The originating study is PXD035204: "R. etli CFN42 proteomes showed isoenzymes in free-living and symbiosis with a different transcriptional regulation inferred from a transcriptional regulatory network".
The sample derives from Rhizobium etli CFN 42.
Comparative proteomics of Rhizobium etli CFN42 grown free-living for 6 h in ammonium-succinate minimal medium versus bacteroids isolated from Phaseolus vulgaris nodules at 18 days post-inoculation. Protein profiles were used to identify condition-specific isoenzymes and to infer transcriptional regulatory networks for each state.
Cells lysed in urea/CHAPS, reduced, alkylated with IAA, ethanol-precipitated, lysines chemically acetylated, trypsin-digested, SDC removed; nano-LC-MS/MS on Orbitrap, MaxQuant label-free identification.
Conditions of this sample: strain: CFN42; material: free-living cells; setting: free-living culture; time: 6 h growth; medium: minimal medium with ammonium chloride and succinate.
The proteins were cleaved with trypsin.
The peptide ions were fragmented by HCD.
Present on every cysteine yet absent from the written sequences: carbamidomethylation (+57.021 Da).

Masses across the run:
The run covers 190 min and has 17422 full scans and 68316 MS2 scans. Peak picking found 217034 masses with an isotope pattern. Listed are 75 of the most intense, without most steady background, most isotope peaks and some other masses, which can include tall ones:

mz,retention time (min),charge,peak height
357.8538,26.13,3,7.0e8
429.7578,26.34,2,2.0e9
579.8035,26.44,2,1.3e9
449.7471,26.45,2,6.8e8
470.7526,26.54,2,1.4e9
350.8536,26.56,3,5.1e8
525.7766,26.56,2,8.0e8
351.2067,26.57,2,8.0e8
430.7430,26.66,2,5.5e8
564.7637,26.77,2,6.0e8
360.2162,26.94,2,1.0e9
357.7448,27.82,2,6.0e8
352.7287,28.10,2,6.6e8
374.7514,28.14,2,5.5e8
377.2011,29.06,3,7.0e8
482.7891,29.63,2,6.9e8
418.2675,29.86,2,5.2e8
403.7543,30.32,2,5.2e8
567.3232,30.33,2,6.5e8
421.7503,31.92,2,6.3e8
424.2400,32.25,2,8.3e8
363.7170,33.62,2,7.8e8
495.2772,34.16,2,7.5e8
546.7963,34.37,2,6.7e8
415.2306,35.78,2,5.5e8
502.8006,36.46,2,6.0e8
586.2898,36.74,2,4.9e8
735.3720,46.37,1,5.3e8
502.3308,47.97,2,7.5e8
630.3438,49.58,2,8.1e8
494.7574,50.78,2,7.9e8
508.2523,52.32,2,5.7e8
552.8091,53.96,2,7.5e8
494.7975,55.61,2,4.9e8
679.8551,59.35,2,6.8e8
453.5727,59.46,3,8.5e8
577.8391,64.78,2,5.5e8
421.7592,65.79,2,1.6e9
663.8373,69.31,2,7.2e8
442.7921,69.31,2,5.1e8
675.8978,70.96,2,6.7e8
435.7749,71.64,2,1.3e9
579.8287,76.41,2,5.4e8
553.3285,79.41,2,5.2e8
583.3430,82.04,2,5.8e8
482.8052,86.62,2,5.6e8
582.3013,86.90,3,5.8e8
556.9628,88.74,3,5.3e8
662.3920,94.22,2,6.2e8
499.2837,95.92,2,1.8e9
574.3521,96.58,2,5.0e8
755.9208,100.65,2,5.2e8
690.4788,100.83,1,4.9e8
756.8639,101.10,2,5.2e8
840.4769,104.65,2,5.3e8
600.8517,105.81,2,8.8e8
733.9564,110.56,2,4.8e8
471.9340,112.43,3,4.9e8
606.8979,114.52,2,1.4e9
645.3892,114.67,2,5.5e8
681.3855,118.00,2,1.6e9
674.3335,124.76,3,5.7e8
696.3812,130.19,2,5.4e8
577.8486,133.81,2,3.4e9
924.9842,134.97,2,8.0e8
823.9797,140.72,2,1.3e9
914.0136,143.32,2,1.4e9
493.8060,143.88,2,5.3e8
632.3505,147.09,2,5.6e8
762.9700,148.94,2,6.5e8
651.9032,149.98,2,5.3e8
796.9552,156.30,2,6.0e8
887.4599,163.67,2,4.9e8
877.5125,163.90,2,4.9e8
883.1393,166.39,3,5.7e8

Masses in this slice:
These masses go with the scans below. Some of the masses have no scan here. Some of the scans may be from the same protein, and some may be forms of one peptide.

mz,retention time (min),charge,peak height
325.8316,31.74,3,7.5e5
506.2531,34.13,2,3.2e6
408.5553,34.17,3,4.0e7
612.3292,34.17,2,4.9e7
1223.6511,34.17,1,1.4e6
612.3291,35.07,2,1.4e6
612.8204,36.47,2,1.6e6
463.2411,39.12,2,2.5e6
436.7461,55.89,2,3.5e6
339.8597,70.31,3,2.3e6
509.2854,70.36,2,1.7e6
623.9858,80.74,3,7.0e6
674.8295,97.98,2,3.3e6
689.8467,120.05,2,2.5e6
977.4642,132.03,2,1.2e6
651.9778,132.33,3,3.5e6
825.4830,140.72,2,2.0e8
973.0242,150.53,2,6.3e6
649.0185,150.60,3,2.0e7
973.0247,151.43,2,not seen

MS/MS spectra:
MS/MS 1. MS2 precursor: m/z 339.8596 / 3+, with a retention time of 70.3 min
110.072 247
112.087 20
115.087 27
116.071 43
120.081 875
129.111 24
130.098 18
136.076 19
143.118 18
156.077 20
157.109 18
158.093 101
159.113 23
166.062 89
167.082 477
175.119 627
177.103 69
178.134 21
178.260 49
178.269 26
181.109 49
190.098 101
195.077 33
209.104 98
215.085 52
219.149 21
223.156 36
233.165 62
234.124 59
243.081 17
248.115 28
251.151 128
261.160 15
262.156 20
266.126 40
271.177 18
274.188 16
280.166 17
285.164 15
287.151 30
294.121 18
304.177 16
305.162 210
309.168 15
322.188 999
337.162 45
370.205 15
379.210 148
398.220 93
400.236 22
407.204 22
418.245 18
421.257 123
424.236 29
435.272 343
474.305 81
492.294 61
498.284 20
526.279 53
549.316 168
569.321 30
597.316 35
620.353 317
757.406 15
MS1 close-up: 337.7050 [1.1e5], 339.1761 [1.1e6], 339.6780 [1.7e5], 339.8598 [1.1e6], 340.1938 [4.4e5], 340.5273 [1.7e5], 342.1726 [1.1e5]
Assignments: y1 175.12; y2 322.19; y3 421.26; y4 492.29; y5 549.32; y6 620.35; y7 757.41; y7(2+) 379.21; b2 261.16; b3 398.22; b5 526.28; b6 597.32; y1-H2O 157.11; y1-NH3 158.09; y2-H2O 304.18; y2-NH3 305.16; a2 233.17; a5 498.28; a6 569.32; internal HA-CO 181.11; internal HA 209.10; internal IH-CO 223.16; internal IH 251.15; internal HAG 266.13; internal HAGA 337.16; H immonium 110.07; R-NH3 immonium 112.09; F immonium 120.08
Likeliest peptide: FIHAGAVFR
How sure: very strong, 99%
Protein: Beta-glycosyltransferase protein (RHE_CH00761, Q2KC61)

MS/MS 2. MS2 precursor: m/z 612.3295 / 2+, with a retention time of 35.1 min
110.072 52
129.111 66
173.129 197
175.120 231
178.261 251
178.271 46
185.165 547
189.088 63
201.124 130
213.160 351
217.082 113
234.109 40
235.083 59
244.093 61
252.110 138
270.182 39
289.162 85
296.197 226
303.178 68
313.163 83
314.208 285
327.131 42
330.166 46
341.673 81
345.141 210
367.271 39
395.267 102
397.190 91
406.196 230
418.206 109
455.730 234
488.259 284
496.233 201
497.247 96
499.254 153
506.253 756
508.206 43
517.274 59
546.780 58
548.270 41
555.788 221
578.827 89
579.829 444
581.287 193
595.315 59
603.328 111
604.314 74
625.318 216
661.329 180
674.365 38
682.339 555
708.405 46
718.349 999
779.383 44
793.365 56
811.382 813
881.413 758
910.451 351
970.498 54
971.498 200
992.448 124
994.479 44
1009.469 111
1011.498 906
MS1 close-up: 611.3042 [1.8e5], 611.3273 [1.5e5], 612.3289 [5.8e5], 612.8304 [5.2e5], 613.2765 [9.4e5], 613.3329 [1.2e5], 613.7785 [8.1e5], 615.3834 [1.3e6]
Assignments: y1 175.12; y5 488.26; y6 625.32; y6(2+) 313.16; y7 682.34; y7(2+) 341.67; y8 811.38; y8(2+) 406.20; y9 910.45; y9(2+) 455.73; y10 1011.50; y10(2+) 506.25; y11(2+) 555.79; b2 213.16; b3 314.21; y8-H2O 793.37; y8-H2O(2+) 397.19; y10-NH3 994.48; y10-H2O(2+) 497.25; y11-H2O(2+) 546.78; b3-H2O 296.20; b4-H2O 395.27; a2 185.17; precursor-H2O(2+) 603.33; internal VT-CO 173.13; internal VT 201.12; internal GHG 252.11; internal TVE 330.17; H immonium 110.07
Likeliest peptide: LVTVEGHGNAAR
How sure: very strong, 99%
Protein: Protein-L-isoaspartate O-methyltransferase (pcm1, Q2K984)
Looks chimeric with: TDQYGGSVENR, charge 2, m/z 613.28; its peaks: b2 217.08; y2 289.16; b3 345.14; y3 418.21; b4 508.21; y4 517.27; y6 661.33; y7 718.35; y8 881.41; y9 1009.47

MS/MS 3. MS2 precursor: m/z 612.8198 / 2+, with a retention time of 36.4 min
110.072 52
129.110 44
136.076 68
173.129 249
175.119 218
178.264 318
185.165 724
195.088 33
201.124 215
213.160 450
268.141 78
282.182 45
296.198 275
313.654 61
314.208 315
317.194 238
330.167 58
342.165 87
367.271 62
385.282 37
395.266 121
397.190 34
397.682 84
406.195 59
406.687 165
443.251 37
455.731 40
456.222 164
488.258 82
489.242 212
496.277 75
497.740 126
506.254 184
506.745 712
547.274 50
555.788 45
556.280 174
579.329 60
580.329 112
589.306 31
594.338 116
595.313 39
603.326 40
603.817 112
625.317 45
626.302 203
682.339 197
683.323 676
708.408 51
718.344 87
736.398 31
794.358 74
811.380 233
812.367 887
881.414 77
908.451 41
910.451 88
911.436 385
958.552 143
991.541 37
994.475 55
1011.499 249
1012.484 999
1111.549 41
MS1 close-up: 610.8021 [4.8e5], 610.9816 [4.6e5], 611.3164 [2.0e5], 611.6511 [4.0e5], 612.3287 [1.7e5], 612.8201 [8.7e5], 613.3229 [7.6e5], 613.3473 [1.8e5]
Relative to scan 2, the neutral mass is about 0.98 Da heavier. The peaks in common include that scan's b2, b3 and y1. Moved by the same mass, divided by the ion's charge: scan 2's y5 to 489.24, y6 to 626.30, y6(2+) to 313.65, y7 to 683.32, y7(2+) to 342.17.
Assignments: y1 175.12; y3 317.19; y5 489.24; y6 626.30; y6(2+) 313.65; y7 683.32; y7(2+) 342.17; y8 812.37; y8(2+) 406.69; y9 911.44; y9(2+) 456.22; y10 1012.48; y10(2+) 506.75; y11 1111.55; y11(2+) 556.28; b2 213.16; b3 314.21; b7 736.40; b9 908.45; y8-H2O 794.36; y8-H2O(2+) 397.68; y10-H2O 994.48; y10-H2O(2+) 497.74; y11-H2O(2+) 547.27; b3-H2O 296.20; b4-H2O 395.27; a2 185.17; a7 708.41; precursor-H2O(2+) 603.82; internal VT-CO 173.13; internal GH 195.09; internal VT 201.12; internal TVE 330.17; H immonium 110.07
Likeliest peptide: LVTVEGHGN(+0.98)AAR
How sure: very strong, 98%
Protein: Protein-L-isoaspartate O-methyltransferase (pcm1, Q2K984)

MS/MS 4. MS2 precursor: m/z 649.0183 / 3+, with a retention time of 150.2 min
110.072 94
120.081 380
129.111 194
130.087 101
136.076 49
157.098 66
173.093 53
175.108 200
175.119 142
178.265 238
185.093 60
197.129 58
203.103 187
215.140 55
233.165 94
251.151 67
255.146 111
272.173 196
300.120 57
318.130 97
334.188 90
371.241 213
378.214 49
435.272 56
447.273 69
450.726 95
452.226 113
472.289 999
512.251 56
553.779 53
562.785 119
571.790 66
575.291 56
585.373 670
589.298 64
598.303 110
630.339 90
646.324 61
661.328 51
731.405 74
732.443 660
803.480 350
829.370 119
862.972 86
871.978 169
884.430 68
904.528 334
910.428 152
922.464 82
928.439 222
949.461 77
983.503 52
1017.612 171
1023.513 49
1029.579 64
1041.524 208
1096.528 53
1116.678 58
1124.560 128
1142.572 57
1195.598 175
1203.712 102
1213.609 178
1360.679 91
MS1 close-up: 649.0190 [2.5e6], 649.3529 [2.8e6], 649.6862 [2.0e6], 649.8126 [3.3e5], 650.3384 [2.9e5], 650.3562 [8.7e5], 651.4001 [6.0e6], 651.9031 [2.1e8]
Assignments: y1 175.12; y2 272.17; y3 371.24; y4 472.29; y5 585.37; y6 732.44; y7 803.48; y8 904.53; y9 1017.61; y10 1116.68; y11 1203.71; y16(2+) 871.98; b2 203.10; b3 318.13; b8 829.37; b9 928.44; b10 1041.52; b11 1142.57; b11(2+) 571.79; b12 1213.61; b13 1360.68; y2-NH3 255.15; y16-H2O(2+) 862.97; b2-H2O 185.09; b3-H2O 300.12; b9-H2O 910.43; b10-H2O 1023.51; b11-H2O 1124.56; b11-H2O(2+) 562.79; b12-H2O 1195.60; b12-H2O(2+) 598.30; a2 175.11; internal TA 173.09; internal VP 197.13; internal LT 215.14; H immonium 110.07; F immonium 120.08
Likeliest peptide: TTDVTSHSVLTAFLTVPR
How sure: very strong, 99%
Protein: Protein-L-isoaspartate O-methyltransferase (pcm1, Q2K984)

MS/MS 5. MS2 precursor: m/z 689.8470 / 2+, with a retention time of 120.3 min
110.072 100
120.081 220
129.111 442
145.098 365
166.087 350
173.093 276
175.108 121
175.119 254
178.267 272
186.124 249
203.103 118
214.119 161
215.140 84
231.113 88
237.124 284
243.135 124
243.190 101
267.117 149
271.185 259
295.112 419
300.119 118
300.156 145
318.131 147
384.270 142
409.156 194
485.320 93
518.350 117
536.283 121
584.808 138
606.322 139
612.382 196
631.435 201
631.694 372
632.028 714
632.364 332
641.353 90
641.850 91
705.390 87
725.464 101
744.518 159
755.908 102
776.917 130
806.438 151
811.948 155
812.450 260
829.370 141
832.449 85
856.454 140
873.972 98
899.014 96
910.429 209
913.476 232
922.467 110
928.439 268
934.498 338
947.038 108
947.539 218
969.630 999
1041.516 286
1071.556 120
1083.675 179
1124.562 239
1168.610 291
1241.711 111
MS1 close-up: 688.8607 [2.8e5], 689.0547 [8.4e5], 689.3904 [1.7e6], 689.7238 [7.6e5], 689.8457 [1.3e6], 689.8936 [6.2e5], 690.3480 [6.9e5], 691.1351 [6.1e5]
Against scan 4, this peptide measures about 566.35 Da lighter. The peaks in common include that scan's b2, b3, b8, b9 and b10. Shifted by that mass: scan 4's y6 to 166.09 (y1 here), y7 to 237.12 (y2 here).
Assignments: y1 166.09; y2 237.12; b2 203.10; b3 318.13; b8 829.37; b9 928.44; b10 1041.52; b3-H2O 300.12; b9-H2O 910.43; b11-H2O 1124.56; a2 175.11; H immonium 110.07; F immonium 120.08
Likeliest peptide: TTDVTSHSVLTAF
How sure: very strong, 99%
Protein: Protein-L-isoaspartate O-methyltransferase (pcm1, Q2K984)

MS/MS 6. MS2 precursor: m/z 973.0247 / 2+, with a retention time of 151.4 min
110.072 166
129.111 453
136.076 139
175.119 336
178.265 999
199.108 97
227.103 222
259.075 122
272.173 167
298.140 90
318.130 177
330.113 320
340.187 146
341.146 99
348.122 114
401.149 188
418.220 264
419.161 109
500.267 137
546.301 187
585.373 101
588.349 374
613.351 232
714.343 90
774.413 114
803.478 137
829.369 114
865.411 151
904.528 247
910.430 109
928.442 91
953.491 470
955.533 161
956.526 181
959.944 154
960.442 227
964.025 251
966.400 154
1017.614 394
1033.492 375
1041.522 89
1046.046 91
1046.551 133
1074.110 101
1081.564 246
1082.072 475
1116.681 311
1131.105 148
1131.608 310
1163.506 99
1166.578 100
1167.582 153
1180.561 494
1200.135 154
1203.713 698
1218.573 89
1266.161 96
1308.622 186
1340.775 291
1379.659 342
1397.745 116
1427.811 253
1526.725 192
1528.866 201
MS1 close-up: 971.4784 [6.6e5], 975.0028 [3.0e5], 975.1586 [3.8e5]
Same neutral mass as scan 4, in a different charge state. Recurring here: scan 4's y1, y2, y5, y7, y8, y9, y10 and y11.
Assignments: y1 175.12; y2 272.17; y5 585.37; y7 803.48; y8 904.53; y9 1017.61; y10 1116.68; y11 1203.71; y12 1340.78; y13 1427.81; y14 1528.87; b3 318.13; b8 829.37; b9 928.44; b10 1041.52; b9-H2O 910.43; precursor-H2O(2+) 964.03; H immonium 110.07
Likeliest peptide: TTDVTSHSVLTAFLTVPR
How sure: very strong, 99%
Protein: Protein-L-isoaspartate O-methyltransferase (pcm1, Q2K984)

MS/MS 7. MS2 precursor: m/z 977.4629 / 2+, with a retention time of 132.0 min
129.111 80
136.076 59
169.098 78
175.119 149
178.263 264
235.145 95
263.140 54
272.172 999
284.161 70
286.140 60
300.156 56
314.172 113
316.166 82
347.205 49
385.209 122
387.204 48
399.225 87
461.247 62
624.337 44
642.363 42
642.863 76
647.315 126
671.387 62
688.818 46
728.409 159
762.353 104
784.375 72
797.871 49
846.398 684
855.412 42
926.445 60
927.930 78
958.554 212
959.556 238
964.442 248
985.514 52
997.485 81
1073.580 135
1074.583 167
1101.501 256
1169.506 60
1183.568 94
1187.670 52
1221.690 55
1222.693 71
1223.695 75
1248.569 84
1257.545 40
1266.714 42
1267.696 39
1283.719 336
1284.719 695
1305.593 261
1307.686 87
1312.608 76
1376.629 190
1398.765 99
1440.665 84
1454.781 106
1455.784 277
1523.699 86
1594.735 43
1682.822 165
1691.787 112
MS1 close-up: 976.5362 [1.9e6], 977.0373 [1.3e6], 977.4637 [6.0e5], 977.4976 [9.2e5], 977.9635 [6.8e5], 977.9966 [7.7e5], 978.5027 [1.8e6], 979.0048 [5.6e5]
Assignments: y1 175.12; y8 964.44; y9 1101.50; y10 1248.57; y11 1305.59; y12 1376.63; y12(2+) 688.82; y13 1523.70; y13(2+) 762.35; y14 1594.74; y14(2+) 797.87; y15 1691.79; y15(2+) 846.40; y16(2+) 927.93; b2 263.14; a2 235.15; internal PAF 316.17; internal PAFA 387.20; Y immonium 136.08
Likeliest peptide: VYPAFAGFHGMEETIER
How sure: very strong, 99%
Protein: Serine protein kinase protein (RHE_CH02817, Q2K6F1)
Looks chimeric with: LTSLVQEWAAAHPYDPR, charge 2, m/z 977.49; its peaks: y2 272.17; y5 647.32; y6 784.38; y7 855.41; y8 926.45; y9 997.49; y10 1183.57; b12 1307.69; y11 1312.61; y12 1440.67; b15 1682.82

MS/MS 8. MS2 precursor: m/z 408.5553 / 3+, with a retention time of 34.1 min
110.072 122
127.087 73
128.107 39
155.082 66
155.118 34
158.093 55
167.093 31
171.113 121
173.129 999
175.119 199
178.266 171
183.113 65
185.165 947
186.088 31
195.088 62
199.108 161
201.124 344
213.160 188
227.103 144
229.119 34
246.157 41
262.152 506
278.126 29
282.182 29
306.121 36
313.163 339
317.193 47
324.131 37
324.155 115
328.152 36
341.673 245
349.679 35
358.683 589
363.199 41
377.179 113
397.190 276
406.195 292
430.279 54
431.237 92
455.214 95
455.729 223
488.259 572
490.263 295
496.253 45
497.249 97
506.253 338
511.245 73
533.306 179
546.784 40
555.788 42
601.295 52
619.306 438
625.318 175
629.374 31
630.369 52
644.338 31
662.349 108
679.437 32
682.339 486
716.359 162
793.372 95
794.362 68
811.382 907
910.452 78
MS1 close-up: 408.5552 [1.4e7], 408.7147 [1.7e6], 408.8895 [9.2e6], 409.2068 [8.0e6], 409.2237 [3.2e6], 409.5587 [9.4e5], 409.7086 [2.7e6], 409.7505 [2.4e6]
Same neutral mass as scan 2, at another charge. The peaks in common include that scan's y7, y7(2+), y8, y8(2+), y9, y9(2+), y10(2+) and y11(2+).
Assignments: y1 175.12; y2 246.16; y3 317.19; y4 431.24; y5 488.26; y6 625.32; y6(2+) 313.16; y7 682.34; y7(2+) 341.67; y8 811.38; y8(2+) 406.20; y9 910.45; y9(2+) 455.73; y10(2+) 506.25; y11(2+) 555.79; b2 213.16; y1-NH3 158.09; y8-H2O 793.37; y8-NH3 794.36; y8-H2O(2+) 397.19; y10-H2O(2+) 497.25; y11-H2O(2+) 546.78; a2 185.17; internal GH-CO 167.09; internal VT-CO 173.13; internal VT-H2O 183.11; internal NA 186.09; internal GH 195.09; internal VT 201.12; internal VE 229.12; internal EGH-H2O 306.12; internal EGH 324.13; H immonium 110.07
Likeliest peptide: LVTVEGHGNAAR
How sure: very strong, 99%
Protein: Protein-L-isoaspartate O-methyltransferase (pcm1, Q2K984)
Looks chimeric with: TPEIDSR, charge 2, m/z 409.21; its peaks: b2 199.11; y2 262.15; b3 328.15; y3 377.18; y4 490.26; y5 619.31; y6 716.36

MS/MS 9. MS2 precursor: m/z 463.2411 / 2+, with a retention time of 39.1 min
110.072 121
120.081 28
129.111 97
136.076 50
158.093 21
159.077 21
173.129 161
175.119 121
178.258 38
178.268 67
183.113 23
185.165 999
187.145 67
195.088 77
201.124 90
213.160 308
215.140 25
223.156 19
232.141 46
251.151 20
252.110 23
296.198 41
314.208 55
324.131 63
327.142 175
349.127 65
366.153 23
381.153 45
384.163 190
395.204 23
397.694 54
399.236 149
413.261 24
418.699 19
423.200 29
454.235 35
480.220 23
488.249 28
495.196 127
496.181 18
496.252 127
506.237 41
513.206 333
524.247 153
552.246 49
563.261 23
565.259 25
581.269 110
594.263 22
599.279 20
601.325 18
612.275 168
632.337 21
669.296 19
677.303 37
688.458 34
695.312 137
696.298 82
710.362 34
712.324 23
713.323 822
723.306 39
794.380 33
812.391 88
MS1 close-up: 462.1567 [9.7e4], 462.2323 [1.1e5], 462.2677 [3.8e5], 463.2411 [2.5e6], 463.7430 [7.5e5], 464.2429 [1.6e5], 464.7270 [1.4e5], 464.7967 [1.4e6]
Compared with scan 8, the neutral mass is about 298.18 Da lighter. Recurring here: that scan's b2. Moved by the same mass: scan 8's y6 to 327.14 (y3 here), y7 to 384.16 (y4 here), y8 to 513.21 (y5 here), y9 to 612.28 (y6 here).
Assignments: y3 327.14; y4 384.16; y5 513.21; y6 612.28; y7 713.32; y8 812.39; b2 213.16; b3 314.21; y4-H2O 366.15; y5-H2O 495.20; y5-NH3 496.18; y6-H2O 594.26; y7-H2O 695.31; y7-NH3 696.30; y8-H2O 794.38; y8-H2O(2+) 397.69; b3-H2O 296.20; a2 185.17; precursor-H2O(2+) 454.24; internal VT-CO 173.13; internal VT-H2O 183.11; internal GH 195.09; internal VT 201.12; internal GHG 252.11; internal EGH 324.13; internal EGHG 381.15; internal VEGH 423.20; H immonium 110.07
Likeliest peptide: LVTVEGHGN
How sure: very strong, 99%
Protein: Protein-L-isoaspartate O-methyltransferase (pcm1, Q2K984)

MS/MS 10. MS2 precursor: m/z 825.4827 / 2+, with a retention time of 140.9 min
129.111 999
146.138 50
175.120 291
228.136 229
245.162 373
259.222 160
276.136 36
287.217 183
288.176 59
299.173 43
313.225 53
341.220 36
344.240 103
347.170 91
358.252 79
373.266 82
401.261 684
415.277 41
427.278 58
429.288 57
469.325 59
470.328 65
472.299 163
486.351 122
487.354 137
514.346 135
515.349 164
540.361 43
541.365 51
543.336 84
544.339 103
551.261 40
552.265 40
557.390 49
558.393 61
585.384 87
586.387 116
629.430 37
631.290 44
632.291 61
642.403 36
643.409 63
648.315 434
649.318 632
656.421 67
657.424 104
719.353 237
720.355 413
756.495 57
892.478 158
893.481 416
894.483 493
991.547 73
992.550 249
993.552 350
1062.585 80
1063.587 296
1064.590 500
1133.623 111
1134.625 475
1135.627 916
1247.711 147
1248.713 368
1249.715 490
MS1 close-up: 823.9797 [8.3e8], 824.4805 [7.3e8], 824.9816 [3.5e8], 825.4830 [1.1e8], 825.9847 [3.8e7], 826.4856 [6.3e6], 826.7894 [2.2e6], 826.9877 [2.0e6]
Assignments: -
Likeliest peptide: unknown

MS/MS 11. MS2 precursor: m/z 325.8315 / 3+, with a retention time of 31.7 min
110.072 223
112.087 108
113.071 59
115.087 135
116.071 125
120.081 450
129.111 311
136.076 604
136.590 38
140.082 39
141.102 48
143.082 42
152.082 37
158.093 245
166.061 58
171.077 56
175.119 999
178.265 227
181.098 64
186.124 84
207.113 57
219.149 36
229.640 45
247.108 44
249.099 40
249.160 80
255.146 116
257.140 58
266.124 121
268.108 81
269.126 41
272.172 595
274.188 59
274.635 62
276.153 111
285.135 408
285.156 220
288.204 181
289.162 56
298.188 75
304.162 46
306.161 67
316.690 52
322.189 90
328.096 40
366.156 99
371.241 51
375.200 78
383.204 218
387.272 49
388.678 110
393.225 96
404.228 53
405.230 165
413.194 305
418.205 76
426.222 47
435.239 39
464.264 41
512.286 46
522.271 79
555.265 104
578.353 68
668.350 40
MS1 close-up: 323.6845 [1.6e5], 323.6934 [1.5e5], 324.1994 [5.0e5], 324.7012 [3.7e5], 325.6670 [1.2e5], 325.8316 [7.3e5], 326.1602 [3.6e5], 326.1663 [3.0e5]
Assignments: -
Likeliest peptide: unknown

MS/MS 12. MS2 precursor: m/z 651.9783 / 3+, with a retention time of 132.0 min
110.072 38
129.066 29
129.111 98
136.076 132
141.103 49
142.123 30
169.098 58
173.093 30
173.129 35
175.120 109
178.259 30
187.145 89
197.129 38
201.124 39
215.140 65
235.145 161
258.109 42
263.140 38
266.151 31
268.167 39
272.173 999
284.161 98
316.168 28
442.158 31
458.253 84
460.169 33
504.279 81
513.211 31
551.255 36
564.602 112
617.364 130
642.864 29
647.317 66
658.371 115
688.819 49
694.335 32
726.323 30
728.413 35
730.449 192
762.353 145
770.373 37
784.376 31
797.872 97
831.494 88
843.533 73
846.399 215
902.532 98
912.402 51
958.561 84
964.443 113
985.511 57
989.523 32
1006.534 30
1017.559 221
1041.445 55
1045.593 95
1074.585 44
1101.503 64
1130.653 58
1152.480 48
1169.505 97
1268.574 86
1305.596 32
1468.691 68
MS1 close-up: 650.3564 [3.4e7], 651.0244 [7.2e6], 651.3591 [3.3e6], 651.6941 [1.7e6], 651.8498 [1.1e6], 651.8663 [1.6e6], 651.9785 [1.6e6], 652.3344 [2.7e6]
Same neutral mass as scan 7, at another charge and at about the same time. Recurring here: that scan's y1, y8, y9, y11, y12(2+), y13(2+), y14(2+) and y15(2+).
Assignments: y1 175.12; y8 964.44; y9 1101.50; y9(2+) 551.26; y11 1305.60; y12(2+) 688.82; y13(2+) 762.35; y14(2+) 797.87; y15(2+) 846.40; y15(3+) 564.60; b2 263.14; a2 235.15; internal PAF 316.17; H immonium 110.07; Y immonium 136.08
Likeliest peptide: VYPAFAGFHGMEETIER
How sure: very strong, 99%
Protein: Serine protein kinase protein (RHE_CH02817, Q2K6F1)

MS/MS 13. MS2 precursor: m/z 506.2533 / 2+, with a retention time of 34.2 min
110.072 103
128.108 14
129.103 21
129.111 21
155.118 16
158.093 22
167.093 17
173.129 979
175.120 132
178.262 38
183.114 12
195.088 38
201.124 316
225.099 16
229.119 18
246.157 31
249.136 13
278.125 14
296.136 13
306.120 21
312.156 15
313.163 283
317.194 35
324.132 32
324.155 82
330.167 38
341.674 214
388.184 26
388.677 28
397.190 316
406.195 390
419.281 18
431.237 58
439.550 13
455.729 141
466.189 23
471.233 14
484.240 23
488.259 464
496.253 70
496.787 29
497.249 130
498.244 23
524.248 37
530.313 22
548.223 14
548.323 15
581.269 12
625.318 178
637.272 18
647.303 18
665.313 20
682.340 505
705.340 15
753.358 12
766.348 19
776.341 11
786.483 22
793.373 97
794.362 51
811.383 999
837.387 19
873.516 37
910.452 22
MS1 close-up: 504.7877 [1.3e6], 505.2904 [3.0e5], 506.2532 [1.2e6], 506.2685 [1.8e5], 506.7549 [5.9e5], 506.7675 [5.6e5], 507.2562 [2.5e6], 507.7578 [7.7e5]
Relative to scan 8, the neutral mass is about 212.15 Da lighter. Recurring here: scan 8's y6, y6(2+), y7, y7(2+), y8, y8(2+), y9 and y9(2+).
Assignments: y1 175.12; y2 246.16; y3 317.19; y4 431.24; y5 488.26; y6 625.32; y6(2+) 313.16; y7 682.34; y7(2+) 341.67; y8 811.38; y8(2+) 406.20; y9 910.45; y9(2+) 455.73; b2 201.12; b3 330.17; b5 524.25; b6 581.27; b8 766.35; b9 837.39; y1-NH3 158.09; y5-NH3 471.23; y7-NH3 665.31; y8-H2O 793.37; y8-NH3 794.36; y8-H2O(2+) 397.19; b2-H2O 183.11; b3-H2O 312.16; a2 173.13; a5 496.25; precursor-H2O(2+) 497.25; internal GH-CO 167.09; internal GH 195.09; internal VE 229.12; internal EGH-H2O 306.12; internal EGH 324.13; H immonium 110.07
Likeliest peptide: TVEGHGNAAR
How sure: very strong, 99%
Protein: Protein-L-isoaspartate O-methyltransferase (pcm1, Q2K984)

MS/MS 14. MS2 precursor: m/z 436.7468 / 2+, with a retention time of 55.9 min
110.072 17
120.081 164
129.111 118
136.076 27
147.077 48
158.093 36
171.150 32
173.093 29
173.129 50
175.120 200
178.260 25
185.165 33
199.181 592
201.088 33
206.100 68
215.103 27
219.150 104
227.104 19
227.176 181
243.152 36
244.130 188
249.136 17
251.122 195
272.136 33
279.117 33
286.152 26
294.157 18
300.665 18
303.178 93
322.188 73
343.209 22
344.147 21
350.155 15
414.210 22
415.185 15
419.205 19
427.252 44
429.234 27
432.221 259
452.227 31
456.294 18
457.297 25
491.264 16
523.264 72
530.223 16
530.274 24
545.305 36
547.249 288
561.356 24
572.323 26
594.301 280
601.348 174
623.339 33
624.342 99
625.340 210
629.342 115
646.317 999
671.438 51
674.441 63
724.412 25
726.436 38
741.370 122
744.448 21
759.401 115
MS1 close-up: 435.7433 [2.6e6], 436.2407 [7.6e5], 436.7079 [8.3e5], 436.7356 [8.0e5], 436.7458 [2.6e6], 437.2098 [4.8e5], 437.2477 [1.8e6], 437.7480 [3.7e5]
Assignments: y1 175.12; y3 303.18; y4 432.22; y5 547.25; y6 646.32; y7 759.40; b2 227.18; y1-NH3 158.09; y3-NH3 286.15; y4-H2O 414.21; y5-NH3 530.22; b6-H2O 623.34; a2 199.18; internal EA-CO 173.09; internal EA 201.09; internal VD 215.10; internal VDE 344.15; internal VDEA 415.19
Likeliest peptide: LIVDEAGR
How sure: very strong, 98%
Protein: Beta-glycosyltransferase protein (RHE_CH00761, Q2KC61)

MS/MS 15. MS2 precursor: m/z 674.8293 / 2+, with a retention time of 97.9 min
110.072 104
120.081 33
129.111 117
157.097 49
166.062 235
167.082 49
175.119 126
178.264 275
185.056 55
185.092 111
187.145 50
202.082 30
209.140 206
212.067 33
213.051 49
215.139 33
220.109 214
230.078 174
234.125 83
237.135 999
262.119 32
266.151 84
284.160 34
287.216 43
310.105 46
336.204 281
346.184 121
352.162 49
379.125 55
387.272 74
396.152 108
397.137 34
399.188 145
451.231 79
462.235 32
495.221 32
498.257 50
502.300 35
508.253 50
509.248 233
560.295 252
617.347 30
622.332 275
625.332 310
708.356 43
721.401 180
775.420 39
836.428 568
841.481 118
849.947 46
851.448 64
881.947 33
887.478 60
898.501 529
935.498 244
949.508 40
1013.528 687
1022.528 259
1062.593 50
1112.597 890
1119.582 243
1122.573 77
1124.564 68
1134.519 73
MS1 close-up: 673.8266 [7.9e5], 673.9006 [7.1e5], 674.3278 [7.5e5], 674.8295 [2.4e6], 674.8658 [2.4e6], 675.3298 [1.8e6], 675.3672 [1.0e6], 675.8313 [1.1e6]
Assignments: y1 175.12; y3 346.18; y4 509.25; y5 622.33; y6 721.40; y7 836.43; y8 935.50; y9 1022.53; y10 1119.58; y10(2+) 560.30; b2 230.08; b2-H2O 212.07; b2-NH3 213.05; b3-NH3 310.11; b4-H2O 396.15; b4-NH3 397.14; b5-H2O 495.22; a2 202.08; internal PSV-H2O 266.15; internal PSV 284.16; internal PSVD 399.19; internal PSVDV 498.26
Likeliest peptide: DNPSVDVIYGNR
How sure: very strong, 99%
Protein: Beta-glycosyltransferase protein (RHE_CH00761, Q2KC61)
Looks chimeric with: VHVDGPIEDVIR, charge 2, m/z 674.87; its peaks: b2 237.14; b3 336.20; y3 387.27; b4 451.23; y4 502.30; b5 508.25; y7 841.48; y8 898.50; y9 1013.53; y10 1112.60

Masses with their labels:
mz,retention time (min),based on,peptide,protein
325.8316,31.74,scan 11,unknown,-
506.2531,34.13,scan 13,TVEGHGNAAR,pcm1
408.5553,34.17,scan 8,LVTVEGHGNAAR,pcm1
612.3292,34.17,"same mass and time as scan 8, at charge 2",LVTVEGHGNAAR,pcm1
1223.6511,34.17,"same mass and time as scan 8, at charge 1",LVTVEGHGNAAR,pcm1
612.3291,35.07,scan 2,LVTVEGHGNAAR,pcm1
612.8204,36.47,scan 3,LVTVEGHGN(+0.98)AAR,pcm1
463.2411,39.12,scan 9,LVTVEGHGN,pcm1
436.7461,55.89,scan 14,LIVDEAGR,Beta-glycosyltransferase protein (Q2KC61)
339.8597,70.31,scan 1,FIHAGAVFR,Beta-glycosyltransferase protein (Q2KC61)
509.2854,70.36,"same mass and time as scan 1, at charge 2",FIHAGAVFR,Beta-glycosyltransferase protein (Q2KC61)
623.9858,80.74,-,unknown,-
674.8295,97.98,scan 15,DNPSVDVIYGNR,Beta-glycosyltransferase protein (Q2KC61)
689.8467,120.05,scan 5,TTDVTSHSVLTAF,pcm1
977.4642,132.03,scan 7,VYPAFAGFHGMEETIER,Serine protein kinase protein (Q2K6F1)
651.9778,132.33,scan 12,VYPAFAGFHGMEETIER,Serine protein kinase protein (Q2K6F1)
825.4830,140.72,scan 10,unknown,-
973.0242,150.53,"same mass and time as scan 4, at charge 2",TTDVTSHSVLTAFLTVPR,pcm1
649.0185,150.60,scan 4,TTDVTSHSVLTAFLTVPR,pcm1
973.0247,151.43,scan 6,TTDVTSHSVLTAFLTVPR,pcm1

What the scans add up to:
- Scans 1, 14 and 15: 3 peptides of Beta-glycosyltransferase protein (RHE_CH00761, Q2KC61). These scans cover residues 131-150 and 206-214 of its 286 residues.
- Scans 2, 3, 4, 5, 6, 8, 9 and 13: 5 peptides of Protein-L-isoaspartate O-methyltransferase (pcm1, Q2K984). These scans cover residues 18-35 and 175-186 of its 221 residues.